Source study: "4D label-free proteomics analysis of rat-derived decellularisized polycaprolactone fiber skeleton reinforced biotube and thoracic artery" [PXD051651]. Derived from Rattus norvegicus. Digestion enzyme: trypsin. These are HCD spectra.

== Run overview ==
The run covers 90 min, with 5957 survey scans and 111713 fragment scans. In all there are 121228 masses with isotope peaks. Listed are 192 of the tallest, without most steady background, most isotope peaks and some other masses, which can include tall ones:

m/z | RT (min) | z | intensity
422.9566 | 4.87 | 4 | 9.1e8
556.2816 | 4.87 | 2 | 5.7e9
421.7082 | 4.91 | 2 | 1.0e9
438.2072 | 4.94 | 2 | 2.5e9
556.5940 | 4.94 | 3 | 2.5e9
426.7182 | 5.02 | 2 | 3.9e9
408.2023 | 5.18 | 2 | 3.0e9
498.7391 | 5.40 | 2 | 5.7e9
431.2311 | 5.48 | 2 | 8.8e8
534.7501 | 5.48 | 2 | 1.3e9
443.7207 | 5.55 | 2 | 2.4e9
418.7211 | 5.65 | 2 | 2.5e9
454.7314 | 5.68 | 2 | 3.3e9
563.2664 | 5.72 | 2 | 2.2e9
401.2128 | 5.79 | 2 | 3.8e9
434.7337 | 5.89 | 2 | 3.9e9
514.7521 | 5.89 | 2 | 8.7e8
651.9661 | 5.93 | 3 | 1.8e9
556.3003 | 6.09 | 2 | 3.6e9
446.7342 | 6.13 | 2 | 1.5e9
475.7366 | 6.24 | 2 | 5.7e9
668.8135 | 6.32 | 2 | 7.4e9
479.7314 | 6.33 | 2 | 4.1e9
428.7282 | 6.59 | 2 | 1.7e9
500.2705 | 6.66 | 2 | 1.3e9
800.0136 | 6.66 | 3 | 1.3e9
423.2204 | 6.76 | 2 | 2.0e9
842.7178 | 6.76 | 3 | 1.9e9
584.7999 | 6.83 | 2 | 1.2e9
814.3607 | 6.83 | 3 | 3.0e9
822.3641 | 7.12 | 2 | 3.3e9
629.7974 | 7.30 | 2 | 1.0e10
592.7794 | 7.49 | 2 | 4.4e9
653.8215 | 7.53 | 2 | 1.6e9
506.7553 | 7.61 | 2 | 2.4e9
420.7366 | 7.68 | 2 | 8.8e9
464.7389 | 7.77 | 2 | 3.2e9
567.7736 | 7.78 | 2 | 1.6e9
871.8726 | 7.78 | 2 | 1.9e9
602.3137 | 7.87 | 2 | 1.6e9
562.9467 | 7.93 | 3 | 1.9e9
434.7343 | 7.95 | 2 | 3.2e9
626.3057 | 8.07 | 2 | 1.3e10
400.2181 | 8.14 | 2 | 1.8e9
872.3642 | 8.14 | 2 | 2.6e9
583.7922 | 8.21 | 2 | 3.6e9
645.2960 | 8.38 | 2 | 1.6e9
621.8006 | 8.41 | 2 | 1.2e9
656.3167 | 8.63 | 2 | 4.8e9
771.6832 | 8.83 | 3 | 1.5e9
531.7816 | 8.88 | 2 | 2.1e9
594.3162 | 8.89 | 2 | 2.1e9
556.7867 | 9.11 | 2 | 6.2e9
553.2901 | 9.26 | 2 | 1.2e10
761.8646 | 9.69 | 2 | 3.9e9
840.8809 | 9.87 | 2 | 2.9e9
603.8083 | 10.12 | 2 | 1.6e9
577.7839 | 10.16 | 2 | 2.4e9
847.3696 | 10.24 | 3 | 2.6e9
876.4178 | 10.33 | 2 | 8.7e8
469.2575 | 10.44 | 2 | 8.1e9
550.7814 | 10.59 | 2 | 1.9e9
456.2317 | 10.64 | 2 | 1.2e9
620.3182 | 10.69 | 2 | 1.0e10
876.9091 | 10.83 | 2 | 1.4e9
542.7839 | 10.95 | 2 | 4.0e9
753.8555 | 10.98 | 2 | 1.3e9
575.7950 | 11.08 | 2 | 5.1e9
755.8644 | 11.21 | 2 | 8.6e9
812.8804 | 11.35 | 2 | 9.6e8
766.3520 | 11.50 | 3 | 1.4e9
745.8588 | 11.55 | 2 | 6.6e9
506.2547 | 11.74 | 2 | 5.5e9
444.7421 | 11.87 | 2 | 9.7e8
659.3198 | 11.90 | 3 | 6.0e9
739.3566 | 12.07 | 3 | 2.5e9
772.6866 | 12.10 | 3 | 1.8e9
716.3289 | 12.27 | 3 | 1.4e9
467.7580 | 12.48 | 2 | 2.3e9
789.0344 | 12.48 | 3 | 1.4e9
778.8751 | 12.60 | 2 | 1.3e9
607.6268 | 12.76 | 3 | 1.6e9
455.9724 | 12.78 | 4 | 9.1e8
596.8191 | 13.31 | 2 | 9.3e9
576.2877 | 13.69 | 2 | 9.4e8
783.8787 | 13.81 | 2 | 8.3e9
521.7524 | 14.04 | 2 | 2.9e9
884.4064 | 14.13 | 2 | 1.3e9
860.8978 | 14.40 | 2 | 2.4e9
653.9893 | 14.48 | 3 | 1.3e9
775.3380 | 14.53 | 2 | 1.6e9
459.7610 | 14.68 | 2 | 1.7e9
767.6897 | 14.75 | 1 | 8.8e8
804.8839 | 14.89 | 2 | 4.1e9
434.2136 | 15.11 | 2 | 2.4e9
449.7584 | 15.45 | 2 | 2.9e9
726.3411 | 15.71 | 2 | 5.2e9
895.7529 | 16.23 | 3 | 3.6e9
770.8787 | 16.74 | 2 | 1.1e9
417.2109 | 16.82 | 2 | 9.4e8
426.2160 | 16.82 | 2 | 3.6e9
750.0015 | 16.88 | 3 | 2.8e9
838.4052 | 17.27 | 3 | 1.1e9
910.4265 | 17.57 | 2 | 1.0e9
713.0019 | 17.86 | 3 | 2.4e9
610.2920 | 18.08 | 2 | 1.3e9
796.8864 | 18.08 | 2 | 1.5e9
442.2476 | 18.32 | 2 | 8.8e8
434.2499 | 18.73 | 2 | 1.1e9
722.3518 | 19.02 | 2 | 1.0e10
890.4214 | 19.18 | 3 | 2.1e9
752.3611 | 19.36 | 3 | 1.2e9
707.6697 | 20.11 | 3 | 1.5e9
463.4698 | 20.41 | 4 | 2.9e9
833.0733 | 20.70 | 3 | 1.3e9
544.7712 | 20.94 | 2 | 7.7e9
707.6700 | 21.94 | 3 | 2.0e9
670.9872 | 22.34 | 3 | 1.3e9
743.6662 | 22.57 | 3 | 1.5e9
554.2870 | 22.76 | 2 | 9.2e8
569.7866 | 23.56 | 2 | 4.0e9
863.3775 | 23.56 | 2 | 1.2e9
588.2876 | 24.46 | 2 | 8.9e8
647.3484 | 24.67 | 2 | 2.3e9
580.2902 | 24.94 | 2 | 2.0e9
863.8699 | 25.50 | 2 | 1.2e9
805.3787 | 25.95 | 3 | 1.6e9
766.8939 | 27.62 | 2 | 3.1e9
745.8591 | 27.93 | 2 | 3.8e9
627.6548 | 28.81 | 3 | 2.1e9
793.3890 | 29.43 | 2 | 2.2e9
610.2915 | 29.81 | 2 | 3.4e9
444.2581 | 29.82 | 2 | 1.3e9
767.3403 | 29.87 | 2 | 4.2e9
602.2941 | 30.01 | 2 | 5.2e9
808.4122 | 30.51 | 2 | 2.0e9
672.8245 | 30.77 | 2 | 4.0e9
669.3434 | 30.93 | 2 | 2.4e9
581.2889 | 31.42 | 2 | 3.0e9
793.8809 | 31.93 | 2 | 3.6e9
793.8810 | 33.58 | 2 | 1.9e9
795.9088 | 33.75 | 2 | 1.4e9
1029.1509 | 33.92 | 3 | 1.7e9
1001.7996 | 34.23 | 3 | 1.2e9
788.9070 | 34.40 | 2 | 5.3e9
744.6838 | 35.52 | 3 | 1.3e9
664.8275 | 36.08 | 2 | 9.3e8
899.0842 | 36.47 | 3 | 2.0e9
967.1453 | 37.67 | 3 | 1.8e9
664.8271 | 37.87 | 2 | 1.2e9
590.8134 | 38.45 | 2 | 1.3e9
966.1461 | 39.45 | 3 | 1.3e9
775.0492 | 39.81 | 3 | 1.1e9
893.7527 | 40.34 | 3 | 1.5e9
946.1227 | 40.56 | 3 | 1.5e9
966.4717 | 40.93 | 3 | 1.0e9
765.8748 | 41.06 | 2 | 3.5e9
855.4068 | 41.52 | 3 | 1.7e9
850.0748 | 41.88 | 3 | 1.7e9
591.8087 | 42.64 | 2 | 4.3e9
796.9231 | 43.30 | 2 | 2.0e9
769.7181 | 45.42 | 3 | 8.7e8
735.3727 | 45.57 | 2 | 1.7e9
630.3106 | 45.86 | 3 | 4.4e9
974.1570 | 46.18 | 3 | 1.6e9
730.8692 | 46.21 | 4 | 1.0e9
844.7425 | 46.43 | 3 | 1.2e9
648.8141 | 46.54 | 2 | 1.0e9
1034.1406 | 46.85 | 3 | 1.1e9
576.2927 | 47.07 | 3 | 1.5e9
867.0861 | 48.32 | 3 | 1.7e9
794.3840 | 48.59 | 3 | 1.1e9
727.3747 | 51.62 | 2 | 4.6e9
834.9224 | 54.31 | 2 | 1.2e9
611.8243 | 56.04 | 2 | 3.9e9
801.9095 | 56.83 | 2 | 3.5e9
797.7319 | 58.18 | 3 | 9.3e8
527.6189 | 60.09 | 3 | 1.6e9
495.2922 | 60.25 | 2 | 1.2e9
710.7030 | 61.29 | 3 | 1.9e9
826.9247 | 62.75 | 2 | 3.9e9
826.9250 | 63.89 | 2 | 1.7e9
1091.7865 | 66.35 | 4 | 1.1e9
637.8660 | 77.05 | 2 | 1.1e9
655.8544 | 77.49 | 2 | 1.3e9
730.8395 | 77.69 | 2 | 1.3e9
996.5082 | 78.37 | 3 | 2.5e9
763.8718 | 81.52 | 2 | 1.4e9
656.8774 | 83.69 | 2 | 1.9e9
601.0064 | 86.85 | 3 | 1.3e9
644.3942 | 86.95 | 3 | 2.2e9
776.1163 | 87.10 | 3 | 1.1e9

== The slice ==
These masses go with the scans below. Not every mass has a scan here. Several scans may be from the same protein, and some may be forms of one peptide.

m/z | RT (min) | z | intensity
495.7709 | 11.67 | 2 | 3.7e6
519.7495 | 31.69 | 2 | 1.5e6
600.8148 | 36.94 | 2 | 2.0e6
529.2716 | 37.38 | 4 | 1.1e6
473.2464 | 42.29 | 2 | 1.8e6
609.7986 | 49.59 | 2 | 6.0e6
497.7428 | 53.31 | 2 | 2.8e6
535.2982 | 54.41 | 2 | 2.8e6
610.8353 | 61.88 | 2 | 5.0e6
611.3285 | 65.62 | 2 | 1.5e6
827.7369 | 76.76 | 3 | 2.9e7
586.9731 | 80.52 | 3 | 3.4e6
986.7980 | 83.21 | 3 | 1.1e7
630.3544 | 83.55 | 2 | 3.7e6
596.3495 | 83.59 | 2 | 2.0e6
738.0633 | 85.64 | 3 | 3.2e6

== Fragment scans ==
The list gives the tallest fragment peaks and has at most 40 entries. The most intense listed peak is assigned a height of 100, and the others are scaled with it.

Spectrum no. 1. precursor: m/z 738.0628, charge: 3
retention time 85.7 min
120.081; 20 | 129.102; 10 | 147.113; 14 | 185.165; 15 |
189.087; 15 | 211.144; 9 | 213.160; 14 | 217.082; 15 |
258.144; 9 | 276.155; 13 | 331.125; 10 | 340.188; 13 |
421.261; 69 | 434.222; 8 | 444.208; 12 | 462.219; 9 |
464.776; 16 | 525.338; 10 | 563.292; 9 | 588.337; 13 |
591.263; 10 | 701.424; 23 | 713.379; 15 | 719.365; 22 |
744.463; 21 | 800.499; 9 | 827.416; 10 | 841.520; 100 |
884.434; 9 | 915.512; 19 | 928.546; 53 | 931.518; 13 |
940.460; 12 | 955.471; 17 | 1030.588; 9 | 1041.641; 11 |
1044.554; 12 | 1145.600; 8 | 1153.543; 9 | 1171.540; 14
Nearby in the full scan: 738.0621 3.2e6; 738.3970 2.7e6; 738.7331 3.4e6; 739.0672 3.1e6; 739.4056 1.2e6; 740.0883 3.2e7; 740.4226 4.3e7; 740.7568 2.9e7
Marked peaks:
147.11 → y1 +K
744.46 → y8
841.52 → y9 +P
421.26 → y9^2+
928.55 → y10 +S
464.78 → y10^2+
217.08 → b2 +SE
827.42 → b8
1171.54 → b12
129.10 → y1-H2O
713.38 → y16-NH3^2+
1153.54 → b12-H2O
189.09 → a2
211.14 → internal PL
258.14 → internal LGS
331.13 → internal GSEG
340.19 → internal EPL
Best hit: SEPLETLGSEGALSPGGVASLLK
Confidence: 0.90
Other possibilities: none in contention
Protein: a variant or close relative of Complement C4 (C4, P08649)

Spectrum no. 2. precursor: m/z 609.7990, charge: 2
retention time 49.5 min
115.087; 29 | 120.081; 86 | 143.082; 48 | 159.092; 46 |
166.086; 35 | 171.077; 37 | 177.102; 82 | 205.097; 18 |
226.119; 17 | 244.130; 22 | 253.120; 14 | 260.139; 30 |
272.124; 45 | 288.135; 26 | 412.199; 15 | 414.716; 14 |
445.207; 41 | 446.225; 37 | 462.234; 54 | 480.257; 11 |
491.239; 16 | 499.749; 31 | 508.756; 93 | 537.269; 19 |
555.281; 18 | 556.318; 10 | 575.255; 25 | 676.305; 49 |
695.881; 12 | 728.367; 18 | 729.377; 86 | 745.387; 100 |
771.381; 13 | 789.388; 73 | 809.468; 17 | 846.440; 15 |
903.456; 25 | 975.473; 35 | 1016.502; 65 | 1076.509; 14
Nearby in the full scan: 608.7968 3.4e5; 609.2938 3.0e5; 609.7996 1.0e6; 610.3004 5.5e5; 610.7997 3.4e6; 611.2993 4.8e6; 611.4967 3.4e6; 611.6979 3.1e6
Marked peaks:
166.09 → y1 +F
253.12 → y2 +S
575.26 → y5 +HQG
288.14 → y5^2+
676.31 → y6 +T
789.39 → y7 +L
975.47 → y8 +W
1076.51 → y9 +T
143.08 → b2 +AA
244.13 → b3 +T
771.38 → y7-H2O
226.12 → b3-H2O
412.20 → b4-H2O
446.23 → b8-H2O^2+
115.09 → a2
480.26 → internal LTHQ
120.08 → immonium F
159.09 → immonium W
Best hit: AATWLTHQGSF
Confidence: 0.99
Other possibilities: none in contention
Protein: a variant or close relative of Complement C4 (C4, P08649)

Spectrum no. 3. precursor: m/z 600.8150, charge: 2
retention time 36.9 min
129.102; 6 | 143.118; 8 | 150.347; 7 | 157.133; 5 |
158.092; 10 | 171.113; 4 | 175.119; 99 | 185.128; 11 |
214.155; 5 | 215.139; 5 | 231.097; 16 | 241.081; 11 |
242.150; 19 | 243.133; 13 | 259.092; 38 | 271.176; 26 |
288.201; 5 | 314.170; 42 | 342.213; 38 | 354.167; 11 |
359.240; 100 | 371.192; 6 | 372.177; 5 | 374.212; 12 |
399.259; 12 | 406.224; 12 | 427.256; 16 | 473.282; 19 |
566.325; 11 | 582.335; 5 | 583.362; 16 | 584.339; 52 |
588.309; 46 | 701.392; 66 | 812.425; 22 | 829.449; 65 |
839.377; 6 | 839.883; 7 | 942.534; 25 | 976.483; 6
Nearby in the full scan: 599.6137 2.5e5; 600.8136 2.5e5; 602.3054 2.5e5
Marked peaks:
175.12 → y1 +R
374.21 → y3 +QA
473.28 → y4 +V
588.31 → y5 +D
701.39 → y6 +L
829.45 → y7 +Q
942.53 → y8 +I
259.09 → b2 +EE
372.18 → b3 +I
158.09 → y1-NH3
812.43 → y7-NH3
406.22 → y7-H2O^2+
241.08 → b2-H2O
354.17 → b3-H2O
231.10 → a2
214.16 → internal IQ-CO
215.14 → internal EI-CO
242.15 → internal IQ
243.13 → internal EI
371.19 → internal EIQ
Best hit: EEIQLDVQAR
Confidence: 0.99
Other possibilities: none in contention
Protein: Complement C4 (C4, P08649)

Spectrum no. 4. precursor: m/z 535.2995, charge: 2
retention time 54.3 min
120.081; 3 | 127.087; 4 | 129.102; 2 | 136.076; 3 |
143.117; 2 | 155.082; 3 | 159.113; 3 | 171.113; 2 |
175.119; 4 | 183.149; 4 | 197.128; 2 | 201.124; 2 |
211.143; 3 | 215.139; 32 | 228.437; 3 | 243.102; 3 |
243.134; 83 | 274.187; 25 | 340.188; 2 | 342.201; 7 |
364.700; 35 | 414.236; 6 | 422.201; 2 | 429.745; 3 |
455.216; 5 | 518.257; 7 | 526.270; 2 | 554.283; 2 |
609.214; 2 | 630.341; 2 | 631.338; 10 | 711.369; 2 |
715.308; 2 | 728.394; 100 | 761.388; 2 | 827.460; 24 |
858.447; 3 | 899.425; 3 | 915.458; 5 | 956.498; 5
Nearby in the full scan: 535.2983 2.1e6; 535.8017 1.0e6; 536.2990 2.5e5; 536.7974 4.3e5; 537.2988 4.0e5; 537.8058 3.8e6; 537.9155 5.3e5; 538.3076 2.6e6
Marked peaks:
175.12 → y1 +R
274.19 → y2 +V
518.26 → y4 +ED
631.34 → y5 +L
728.39 → y6 +P
364.70 → y6^2+
827.46 → y7 +V
414.24 → y7^2+
956.50 → y8 +E
243.13 → b2 +LE
342.20 → b3 +V
711.37 → y6-NH3
215.14 → a2
183.15 → internal PL-CO
197.13 → internal VP
211.14 → internal PL
340.19 → internal PLE
455.22 → internal PLED
554.28 → internal PLEDV
Best hit: LEVPLEDVR
Confidence: 0.99
Other possibilities: none in contention
Protein: a variant or close relative of Complement C4 (C4, P08649)

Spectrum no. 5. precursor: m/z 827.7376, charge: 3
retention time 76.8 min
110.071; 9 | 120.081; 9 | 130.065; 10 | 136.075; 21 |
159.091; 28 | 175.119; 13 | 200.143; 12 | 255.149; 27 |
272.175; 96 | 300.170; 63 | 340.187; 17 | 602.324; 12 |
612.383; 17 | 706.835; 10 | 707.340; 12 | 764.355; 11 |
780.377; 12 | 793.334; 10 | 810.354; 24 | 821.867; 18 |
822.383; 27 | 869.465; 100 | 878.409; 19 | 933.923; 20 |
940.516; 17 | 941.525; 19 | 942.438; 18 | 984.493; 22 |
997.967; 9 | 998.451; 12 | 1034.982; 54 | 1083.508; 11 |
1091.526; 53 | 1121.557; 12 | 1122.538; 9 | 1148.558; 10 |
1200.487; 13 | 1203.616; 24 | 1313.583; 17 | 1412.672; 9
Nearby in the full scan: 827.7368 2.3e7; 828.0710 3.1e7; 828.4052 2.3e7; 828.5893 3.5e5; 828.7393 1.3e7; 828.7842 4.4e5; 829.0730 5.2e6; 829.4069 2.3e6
Marked peaks:
175.12 → y1 +R
612.38 → y5
869.47 → y7 +PC[Carbamidomethyl]
984.49 → y8 +D
1121.56 → y9 +H
1412.67 → y12 +GSF
706.84 → y12^2+
764.36 → y13^2+ +D
821.87 → y14^2+ +D
878.41 → y15^2+ +L
942.44 → y16^2+ +Q
1034.98 → y18^2+ +GQ
1091.53 → y19^2+ +L
300.17 → b2 +WL
933.92 → y16-NH3^2+
272.18 → a2
110.07 → immonium H
120.08 → immonium F
159.09 → immonium W
707.34 → y12^2+ isotope
Best hit: WLLGQQLDDGSFHDPC[Carbamidomethyl]PVIQR
Confidence: 0.99
Other possibilities: none in contention
Protein: a variant or close relative of Complement C4 (C4, P08649)

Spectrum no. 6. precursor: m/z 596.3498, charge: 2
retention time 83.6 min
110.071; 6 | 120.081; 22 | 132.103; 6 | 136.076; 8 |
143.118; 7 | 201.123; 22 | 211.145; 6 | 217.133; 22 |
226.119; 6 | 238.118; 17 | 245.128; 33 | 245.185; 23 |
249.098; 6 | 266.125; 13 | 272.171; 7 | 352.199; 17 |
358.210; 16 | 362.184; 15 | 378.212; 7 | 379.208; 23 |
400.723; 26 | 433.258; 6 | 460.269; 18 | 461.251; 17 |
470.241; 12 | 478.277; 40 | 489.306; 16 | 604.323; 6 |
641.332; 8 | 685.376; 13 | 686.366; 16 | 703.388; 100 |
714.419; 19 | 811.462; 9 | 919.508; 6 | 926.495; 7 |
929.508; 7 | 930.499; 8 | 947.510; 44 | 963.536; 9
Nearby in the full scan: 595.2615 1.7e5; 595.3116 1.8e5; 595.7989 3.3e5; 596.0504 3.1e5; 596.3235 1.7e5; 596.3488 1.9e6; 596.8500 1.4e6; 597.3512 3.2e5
Marked peaks:
132.10 → y1 +L
245.19 → y2 +L
489.31 → y4 +PF
714.42 → y7 +PGA
266.13 → b2 +QH
379.21 → b3 +L
478.28 → b4 +V
703.39 → b7 +PGA
352.20 → b7^2+
400.72 → b8^2+ +P
947.51 → b9 +F
249.10 → b2-NH3
362.18 → b3-NH3
460.27 → b4-H2O
461.25 → b4-NH3
685.38 → b7-H2O
686.37 → b7-NH3
929.51 → b9-H2O
919.51 → a9
217.13 → internal PF-CO
226.12 → internal PGA
245.13 → internal PF
358.21 → internal PFL
470.24 → internal PGAPF
110.07 → immonium H
120.08 → immonium F
Best hit: QHLVPGAPFLL
Confidence: 0.99
Other possibilities: none in contention
Protein: Complement C4 (C4, P08649)

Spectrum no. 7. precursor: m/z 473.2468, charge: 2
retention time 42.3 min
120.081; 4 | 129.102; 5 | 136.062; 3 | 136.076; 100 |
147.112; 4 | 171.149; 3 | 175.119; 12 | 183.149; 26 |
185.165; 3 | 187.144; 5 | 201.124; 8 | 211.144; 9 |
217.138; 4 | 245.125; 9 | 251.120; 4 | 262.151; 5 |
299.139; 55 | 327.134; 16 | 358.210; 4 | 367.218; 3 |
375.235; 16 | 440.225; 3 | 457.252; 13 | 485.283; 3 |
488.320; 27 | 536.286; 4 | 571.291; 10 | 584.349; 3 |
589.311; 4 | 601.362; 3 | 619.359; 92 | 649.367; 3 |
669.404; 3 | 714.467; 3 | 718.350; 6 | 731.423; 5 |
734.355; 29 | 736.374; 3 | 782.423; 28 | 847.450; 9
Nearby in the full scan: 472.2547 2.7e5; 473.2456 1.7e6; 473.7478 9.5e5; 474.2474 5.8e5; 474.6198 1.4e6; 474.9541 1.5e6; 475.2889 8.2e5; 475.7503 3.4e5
Marked peaks:
175.12 → y1 +R
262.15 → y2 +S
375.24 → y3 +I
488.32 → y4 +I
619.36 → y5 +M
782.42 → y6 +Y
327.13 → b2 +YY
245.13 → y2-NH3
358.21 → y3-NH3
299.14 → a2
201.12 → internal IS
136.08 → immonium Y
Best hit: YYMIISR
Confidence: 0.99
Other possibilities: none in contention
Protein: Complement C4 (C4, P08649)

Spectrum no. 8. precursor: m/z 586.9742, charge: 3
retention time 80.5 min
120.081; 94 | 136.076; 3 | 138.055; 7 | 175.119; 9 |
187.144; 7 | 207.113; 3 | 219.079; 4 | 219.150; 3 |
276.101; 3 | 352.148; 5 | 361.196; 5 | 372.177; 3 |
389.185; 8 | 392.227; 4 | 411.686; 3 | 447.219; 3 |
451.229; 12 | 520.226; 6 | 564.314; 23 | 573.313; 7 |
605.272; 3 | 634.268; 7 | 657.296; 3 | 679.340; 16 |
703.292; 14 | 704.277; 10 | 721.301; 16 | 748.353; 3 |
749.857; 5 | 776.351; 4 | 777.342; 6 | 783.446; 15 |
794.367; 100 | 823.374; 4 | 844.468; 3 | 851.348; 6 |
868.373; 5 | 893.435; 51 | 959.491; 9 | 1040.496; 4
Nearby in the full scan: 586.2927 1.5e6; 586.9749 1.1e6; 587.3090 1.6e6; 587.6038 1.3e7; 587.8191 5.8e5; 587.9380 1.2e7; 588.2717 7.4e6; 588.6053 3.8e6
Marked peaks:
175.12 → y1 +R
573.31 → y5
783.45 → y7 +PL
392.23 → y7^2+
372.18 → b3 +EEI
748.35 → b6 +VYN
136.08 → immonium Y
Best hit: EEIVYNLDPLNNLGR
Confidence: 0.90
Other possibilities: none in contention
Protein: Complement C4 (C4, P08649)

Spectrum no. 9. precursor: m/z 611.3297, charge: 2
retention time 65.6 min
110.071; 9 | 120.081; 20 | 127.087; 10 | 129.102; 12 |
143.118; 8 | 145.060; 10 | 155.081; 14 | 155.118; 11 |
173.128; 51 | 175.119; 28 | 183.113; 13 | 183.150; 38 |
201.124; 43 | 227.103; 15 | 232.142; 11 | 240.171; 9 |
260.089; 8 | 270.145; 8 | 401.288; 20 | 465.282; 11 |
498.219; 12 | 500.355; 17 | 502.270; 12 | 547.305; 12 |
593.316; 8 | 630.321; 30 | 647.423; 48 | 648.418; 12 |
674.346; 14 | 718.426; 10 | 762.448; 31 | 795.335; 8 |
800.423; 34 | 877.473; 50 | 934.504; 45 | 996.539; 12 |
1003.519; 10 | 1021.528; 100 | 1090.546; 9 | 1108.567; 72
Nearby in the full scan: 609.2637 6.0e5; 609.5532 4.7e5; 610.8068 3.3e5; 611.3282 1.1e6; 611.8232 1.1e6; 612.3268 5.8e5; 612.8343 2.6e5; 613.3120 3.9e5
Marked peaks:
175.12 → y1 +R
401.29 → y3 +LL
500.36 → y4 +V
647.42 → y5 +F
762.45 → y6 +D
877.47 → y7 +N[Deamidated]
934.50 → y8 +G
1021.53 → y9 +S
1108.57 → y10 +S
201.12 → b2 +LS
1003.52 → y9-H2O
502.27 → y9-H2O^2+
1090.55 → y10-H2O
183.11 → b2-H2O
270.15 → b3-H2O
173.13 → a2
145.06 → internal SG
260.09 → internal SGN[Deamidated]
120.08 → immonium F
Best hit: LSSGN[Deamidated]DFVLLR
Confidence: 0.99
Other possibilities: none in contention
Protein: Complement C4 (C4, P08649)

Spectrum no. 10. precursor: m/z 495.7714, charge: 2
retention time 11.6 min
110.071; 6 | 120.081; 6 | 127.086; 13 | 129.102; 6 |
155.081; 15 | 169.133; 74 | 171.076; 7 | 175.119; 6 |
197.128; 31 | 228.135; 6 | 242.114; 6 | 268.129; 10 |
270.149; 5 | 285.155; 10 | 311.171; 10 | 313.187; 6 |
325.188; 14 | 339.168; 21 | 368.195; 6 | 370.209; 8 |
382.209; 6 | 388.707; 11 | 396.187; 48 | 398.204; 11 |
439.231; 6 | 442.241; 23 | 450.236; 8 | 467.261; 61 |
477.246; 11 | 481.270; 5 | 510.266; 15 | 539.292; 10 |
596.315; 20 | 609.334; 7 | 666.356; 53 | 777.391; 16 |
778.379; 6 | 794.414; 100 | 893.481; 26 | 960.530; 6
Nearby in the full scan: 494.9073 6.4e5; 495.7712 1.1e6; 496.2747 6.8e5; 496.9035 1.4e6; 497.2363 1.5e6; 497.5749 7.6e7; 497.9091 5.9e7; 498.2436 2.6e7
Marked peaks:
175.12 → y1 +R
439.23 → y3 +YT
510.27 → y4 +A
609.33 → y5 +V
666.36 → y6 +G
794.41 → y7 +Q
893.48 → y8 +V
197.13 → b2 +PV
325.19 → b3 +Q
382.21 → b4 +G
777.39 → y7-NH3
388.71 → y7-H2O^2+
169.13 → a2
228.14 → internal VQ
285.16 → internal VQG
Best hit: PVQGVAYTR
Confidence: 0.99
Other possibilities: none in contention
Protein: Complement C4 (C4, P08649)

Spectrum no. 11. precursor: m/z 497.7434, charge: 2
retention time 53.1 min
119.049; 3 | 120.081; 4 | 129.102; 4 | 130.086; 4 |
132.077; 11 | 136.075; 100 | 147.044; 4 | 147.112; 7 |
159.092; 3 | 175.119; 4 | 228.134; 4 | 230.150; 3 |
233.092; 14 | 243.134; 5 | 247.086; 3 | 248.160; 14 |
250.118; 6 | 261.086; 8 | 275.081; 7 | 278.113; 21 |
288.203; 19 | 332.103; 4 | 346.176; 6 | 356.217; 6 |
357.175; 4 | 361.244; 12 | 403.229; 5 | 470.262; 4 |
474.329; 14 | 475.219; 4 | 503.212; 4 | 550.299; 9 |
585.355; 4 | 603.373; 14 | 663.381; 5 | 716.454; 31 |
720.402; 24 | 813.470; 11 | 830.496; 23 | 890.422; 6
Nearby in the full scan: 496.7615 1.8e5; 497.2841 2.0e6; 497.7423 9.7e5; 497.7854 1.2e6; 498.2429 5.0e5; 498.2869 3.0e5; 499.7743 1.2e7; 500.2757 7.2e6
Marked peaks:
175.12 → y1 +R
288.20 → y2 +L
403.23 → y3 +D
550.30 → y4 +F
663.38 → y5 +L
720.40 → y6 +G
275.08 → b2 +NC[Carbamidomethyl]
332.10 → b3 +G
247.09 → a2
120.08 → immonium F
Best hit: NC[Carbamidomethyl]GLFDLR
Confidence: 0.99
Other possibilities: none in contention
Protein: a variant or close relative of Complement C4 (C4, P08649)
Likely also present: YNLEILTK (2+), giving y1 147.11, y2 248.16, b2 278.11, y3 361.24, y4 474.33, y5 603.37, y6 716.45, y7 830.50

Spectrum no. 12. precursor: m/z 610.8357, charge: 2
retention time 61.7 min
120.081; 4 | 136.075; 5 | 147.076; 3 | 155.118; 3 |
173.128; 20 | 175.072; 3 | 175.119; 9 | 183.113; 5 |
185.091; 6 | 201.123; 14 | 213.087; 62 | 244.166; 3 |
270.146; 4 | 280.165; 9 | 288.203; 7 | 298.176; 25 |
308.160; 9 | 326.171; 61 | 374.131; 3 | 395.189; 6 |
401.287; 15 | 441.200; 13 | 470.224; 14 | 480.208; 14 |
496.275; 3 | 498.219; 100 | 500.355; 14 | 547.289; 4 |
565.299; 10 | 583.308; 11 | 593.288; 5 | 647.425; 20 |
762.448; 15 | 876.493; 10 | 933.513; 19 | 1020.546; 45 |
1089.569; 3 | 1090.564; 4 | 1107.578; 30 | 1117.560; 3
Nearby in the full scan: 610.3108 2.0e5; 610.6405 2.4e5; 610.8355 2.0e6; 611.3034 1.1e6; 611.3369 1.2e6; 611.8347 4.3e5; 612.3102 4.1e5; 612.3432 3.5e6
Against scan 9, the neutral mass is about 0.99 Da lighter. The peaks in common include scan 9's b2, y1, y3, y4, y5 and y6. Moved by the same mass: that scan's y7 to 876.49, y8 to 933.51, y9 to 1020.55, y10 to 1107.58.
Marked peaks:
175.12 → y1 +R
288.20 → y2 +L
401.29 → y3 +L
500.36 → y4 +V
647.43 → y5 +F
762.45 → y6 +D
876.49 → y7 +N
933.51 → y8 +G
1020.55 → y9 +S
1107.58 → y10 +S
201.12 → b2 +LS
1089.57 → y10-H2O
183.11 → b2-H2O
270.15 → b3-H2O
173.13 → a2
374.13 → internal SGND
120.08 → immonium F
1090.56 → y10-H2O isotope
Best hit: LSSGNDFVLLR
Confidence: 0.99
Other possibilities: none in contention
Protein: Complement C4 (C4, P08649)

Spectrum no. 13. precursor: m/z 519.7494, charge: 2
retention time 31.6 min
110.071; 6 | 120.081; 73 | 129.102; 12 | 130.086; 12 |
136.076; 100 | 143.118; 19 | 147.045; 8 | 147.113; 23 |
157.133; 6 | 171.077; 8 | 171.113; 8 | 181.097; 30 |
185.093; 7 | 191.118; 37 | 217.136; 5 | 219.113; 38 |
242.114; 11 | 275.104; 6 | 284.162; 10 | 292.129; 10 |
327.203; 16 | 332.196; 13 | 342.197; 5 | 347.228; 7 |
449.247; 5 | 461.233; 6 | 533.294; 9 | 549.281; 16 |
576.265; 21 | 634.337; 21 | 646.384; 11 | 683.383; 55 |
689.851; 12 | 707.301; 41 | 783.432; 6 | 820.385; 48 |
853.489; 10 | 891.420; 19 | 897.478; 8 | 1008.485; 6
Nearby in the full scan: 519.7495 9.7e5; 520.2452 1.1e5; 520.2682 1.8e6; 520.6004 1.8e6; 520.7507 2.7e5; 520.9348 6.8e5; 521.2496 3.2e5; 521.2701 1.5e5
Marked peaks:
147.11 → y1 +K
461.23 → y4 +EQG
576.27 → y5 +D
820.39 → y7 +LM
891.42 → y8 +A
219.11 → b2 +FA
332.20 → b3 +L
707.30 → b6 +MDE
129.10 → y1-H2O
130.09 → y1-NH3
191.12 → a2
120.08 → immonium F
Best hit: FALMDEQGK
Confidence: 0.99
Other possibilities: none in contention
Protein: Complement C4 (C4, P08649)

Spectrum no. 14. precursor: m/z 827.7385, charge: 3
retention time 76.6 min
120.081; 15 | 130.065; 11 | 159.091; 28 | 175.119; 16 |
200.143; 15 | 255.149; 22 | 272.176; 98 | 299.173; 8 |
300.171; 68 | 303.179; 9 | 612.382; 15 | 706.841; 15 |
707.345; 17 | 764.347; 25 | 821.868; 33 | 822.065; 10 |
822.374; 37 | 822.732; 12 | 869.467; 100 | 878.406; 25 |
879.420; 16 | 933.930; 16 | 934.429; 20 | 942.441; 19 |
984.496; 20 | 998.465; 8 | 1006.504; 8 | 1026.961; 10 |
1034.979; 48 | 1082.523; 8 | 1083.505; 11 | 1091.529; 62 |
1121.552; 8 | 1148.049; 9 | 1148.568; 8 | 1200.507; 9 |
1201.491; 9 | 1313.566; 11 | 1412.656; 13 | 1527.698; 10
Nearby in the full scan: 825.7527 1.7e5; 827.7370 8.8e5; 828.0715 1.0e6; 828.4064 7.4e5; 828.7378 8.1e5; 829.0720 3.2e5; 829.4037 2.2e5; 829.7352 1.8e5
Same precursor as scan 5 and at about the same time. The peaks in common include that scan's y9, y12^2+, y13^2+, y14^2+, y15^2+, y16^2+, y18^2+ and y19^2+.
Marked peaks:
175.12 → y1 +R
303.18 → y2 +Q
612.38 → y5 +PVI
869.47 → y7 +PC[Carbamidomethyl]
984.50 → y8 +D
1121.55 → y9 +H
706.84 → y12^2+ +GSF
1527.70 → y13 +D
764.35 → y13^2+
821.87 → y14^2+ +D
878.41 → y15^2+ +L
942.44 → y16^2+ +Q
1034.98 → y18^2+ +GQ
1091.53 → y19^2+ +L
300.17 → b2 +WL
933.93 → y16-NH3^2+
1082.52 → y19-H2O^2+
272.18 → a2
822.07 → precursor-NH3^3+
299.17 → internal LGQ
120.08 → immonium F
159.09 → immonium W
707.35 → y12^2+ isotope
822.37 → y14^2+ isotope
934.43 → y16-NH3^2+ isotope
Best hit: WLLGQQLDDGSFHDPC[Carbamidomethyl]PVIQR
Confidence: 0.99
Other possibilities: none in contention
Protein: a variant or close relative of Complement C4 (C4, P08649)

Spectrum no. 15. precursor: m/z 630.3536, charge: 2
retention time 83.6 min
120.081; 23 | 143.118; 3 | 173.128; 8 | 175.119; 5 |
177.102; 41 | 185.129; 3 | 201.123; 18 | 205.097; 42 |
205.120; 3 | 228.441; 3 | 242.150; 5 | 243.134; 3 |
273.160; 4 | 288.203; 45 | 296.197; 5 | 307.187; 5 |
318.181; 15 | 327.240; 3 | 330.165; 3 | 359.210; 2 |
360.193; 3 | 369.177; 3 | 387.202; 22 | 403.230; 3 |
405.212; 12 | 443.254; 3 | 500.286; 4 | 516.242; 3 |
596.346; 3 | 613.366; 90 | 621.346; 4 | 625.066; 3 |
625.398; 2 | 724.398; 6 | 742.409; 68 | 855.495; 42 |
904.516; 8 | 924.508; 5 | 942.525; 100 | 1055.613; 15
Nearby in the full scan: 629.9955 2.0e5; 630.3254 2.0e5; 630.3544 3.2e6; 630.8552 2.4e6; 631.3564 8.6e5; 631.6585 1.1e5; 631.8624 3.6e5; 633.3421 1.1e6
Marked peaks:
175.12 → y1 +R
288.20 → y2 +L
403.23 → y3 +D
613.37 → y5 +PL
307.19 → y5^2+
742.41 → y6 +E
855.50 → y7 +I
942.53 → y8 +S
1055.61 → y9 +L
205.10 → b2 +GF
318.18 → b3 +L
405.21 → b4 +S
596.35 → y5-NH3
724.40 → y6-H2O
924.51 → y8-H2O
387.20 → b4-H2O
500.29 → b5-H2O
177.10 → a2
621.35 → precursor-H2O^2+
173.13 → internal LS-CO
201.12 → internal LS
243.13 → internal IE
330.17 → internal SIE
120.08 → immonium F
Best hit: GFLSIEPLDLR
Confidence: 0.99
Other possibilities: none in contention
Protein: Complement C4 (C4, P08649)

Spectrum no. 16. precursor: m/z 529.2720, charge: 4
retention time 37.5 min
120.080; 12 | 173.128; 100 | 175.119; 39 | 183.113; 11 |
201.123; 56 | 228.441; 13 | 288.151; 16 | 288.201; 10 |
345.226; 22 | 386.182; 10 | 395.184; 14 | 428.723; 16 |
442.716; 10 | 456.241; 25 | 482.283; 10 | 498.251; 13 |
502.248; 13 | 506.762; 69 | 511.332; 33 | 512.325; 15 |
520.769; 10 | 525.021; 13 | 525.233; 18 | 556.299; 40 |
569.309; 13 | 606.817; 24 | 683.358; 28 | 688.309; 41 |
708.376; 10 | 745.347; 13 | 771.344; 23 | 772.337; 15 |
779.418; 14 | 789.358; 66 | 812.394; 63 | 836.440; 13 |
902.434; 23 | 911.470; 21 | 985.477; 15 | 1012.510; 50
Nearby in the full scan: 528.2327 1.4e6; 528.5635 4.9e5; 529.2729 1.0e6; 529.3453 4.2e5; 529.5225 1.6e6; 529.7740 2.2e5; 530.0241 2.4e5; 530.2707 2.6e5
Marked peaks:
175.12 → y1 +R
288.20 → y2 +L
345.23 → y3 +G
482.28 → y4 +H
569.31 → y5 +S
683.36 → y6 +N
812.39 → y7 +E
911.47 → y8 +V
456.24 → y8^2+
1012.51 → y9 +T
506.76 → y9^2+
556.30 → y10^2+ +V
606.82 → y11^2+ +T
288.15 → b2 +MR
688.31 → b6
789.36 → b7 +T
395.18 → b7^2+
902.43 → b8 +L
502.25 → b9^2+ +T
498.25 → y9-NH3^2+
771.34 → b7-H2O
772.34 → b7-NH3
386.18 → b7-H2O^2+
442.72 → b8-H2O^2+
985.48 → b9-H2O
525.02 → precursor-NH3^4+
173.13 → internal TV-CO
183.11 → internal TV-H2O
201.12 → internal TV
Best hit: MRPSTDTLTVTVENSHGLR
Confidence: 0.99
Other possibilities: none in contention
Protein: Complement C4 (C4, P08649)

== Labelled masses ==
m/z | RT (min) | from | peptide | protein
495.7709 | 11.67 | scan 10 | PVQGVAYTR | C4
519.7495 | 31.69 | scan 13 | FALMDEQGK | C4
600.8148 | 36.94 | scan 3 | EEIQLDVQAR | C4
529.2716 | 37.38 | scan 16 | MRPSTDTLTVTVENSHGLR | C4
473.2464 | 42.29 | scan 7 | YYMIISR | C4
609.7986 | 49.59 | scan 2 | AATWLTHQGSF | a variant or close relative of C4
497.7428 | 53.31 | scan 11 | NC[Carbamidomethyl]GLFDLR | a variant or close relative of C4
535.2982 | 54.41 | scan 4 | LEVPLEDVR | a variant or close relative of C4
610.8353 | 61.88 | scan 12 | LSSGNDFVLLR | C4
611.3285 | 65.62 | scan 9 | LSSGN[Deamidated]DFVLLR | C4
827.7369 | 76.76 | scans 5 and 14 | WLLGQQLDDGSFHDPC[Carbamidomethyl]PVIQR | a variant or close relative of C4
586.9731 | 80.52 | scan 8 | EEIVYNLDPLNNLGR | C4
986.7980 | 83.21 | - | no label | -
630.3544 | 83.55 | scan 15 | GFLSIEPLDLR | C4
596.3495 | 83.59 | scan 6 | QHLVPGAPFLL | C4
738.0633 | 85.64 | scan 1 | SEPLETLGSEGALSPGGVASLLK | a variant or close relative of C4

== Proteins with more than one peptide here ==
- Scans 1, 2, 3, 4, 5, 6, 7, 8, 9, 10, 11, 12, 13, 14, 15 and 16: 14 peptides of Complement C4 (C4, P08649) or of its close relatives.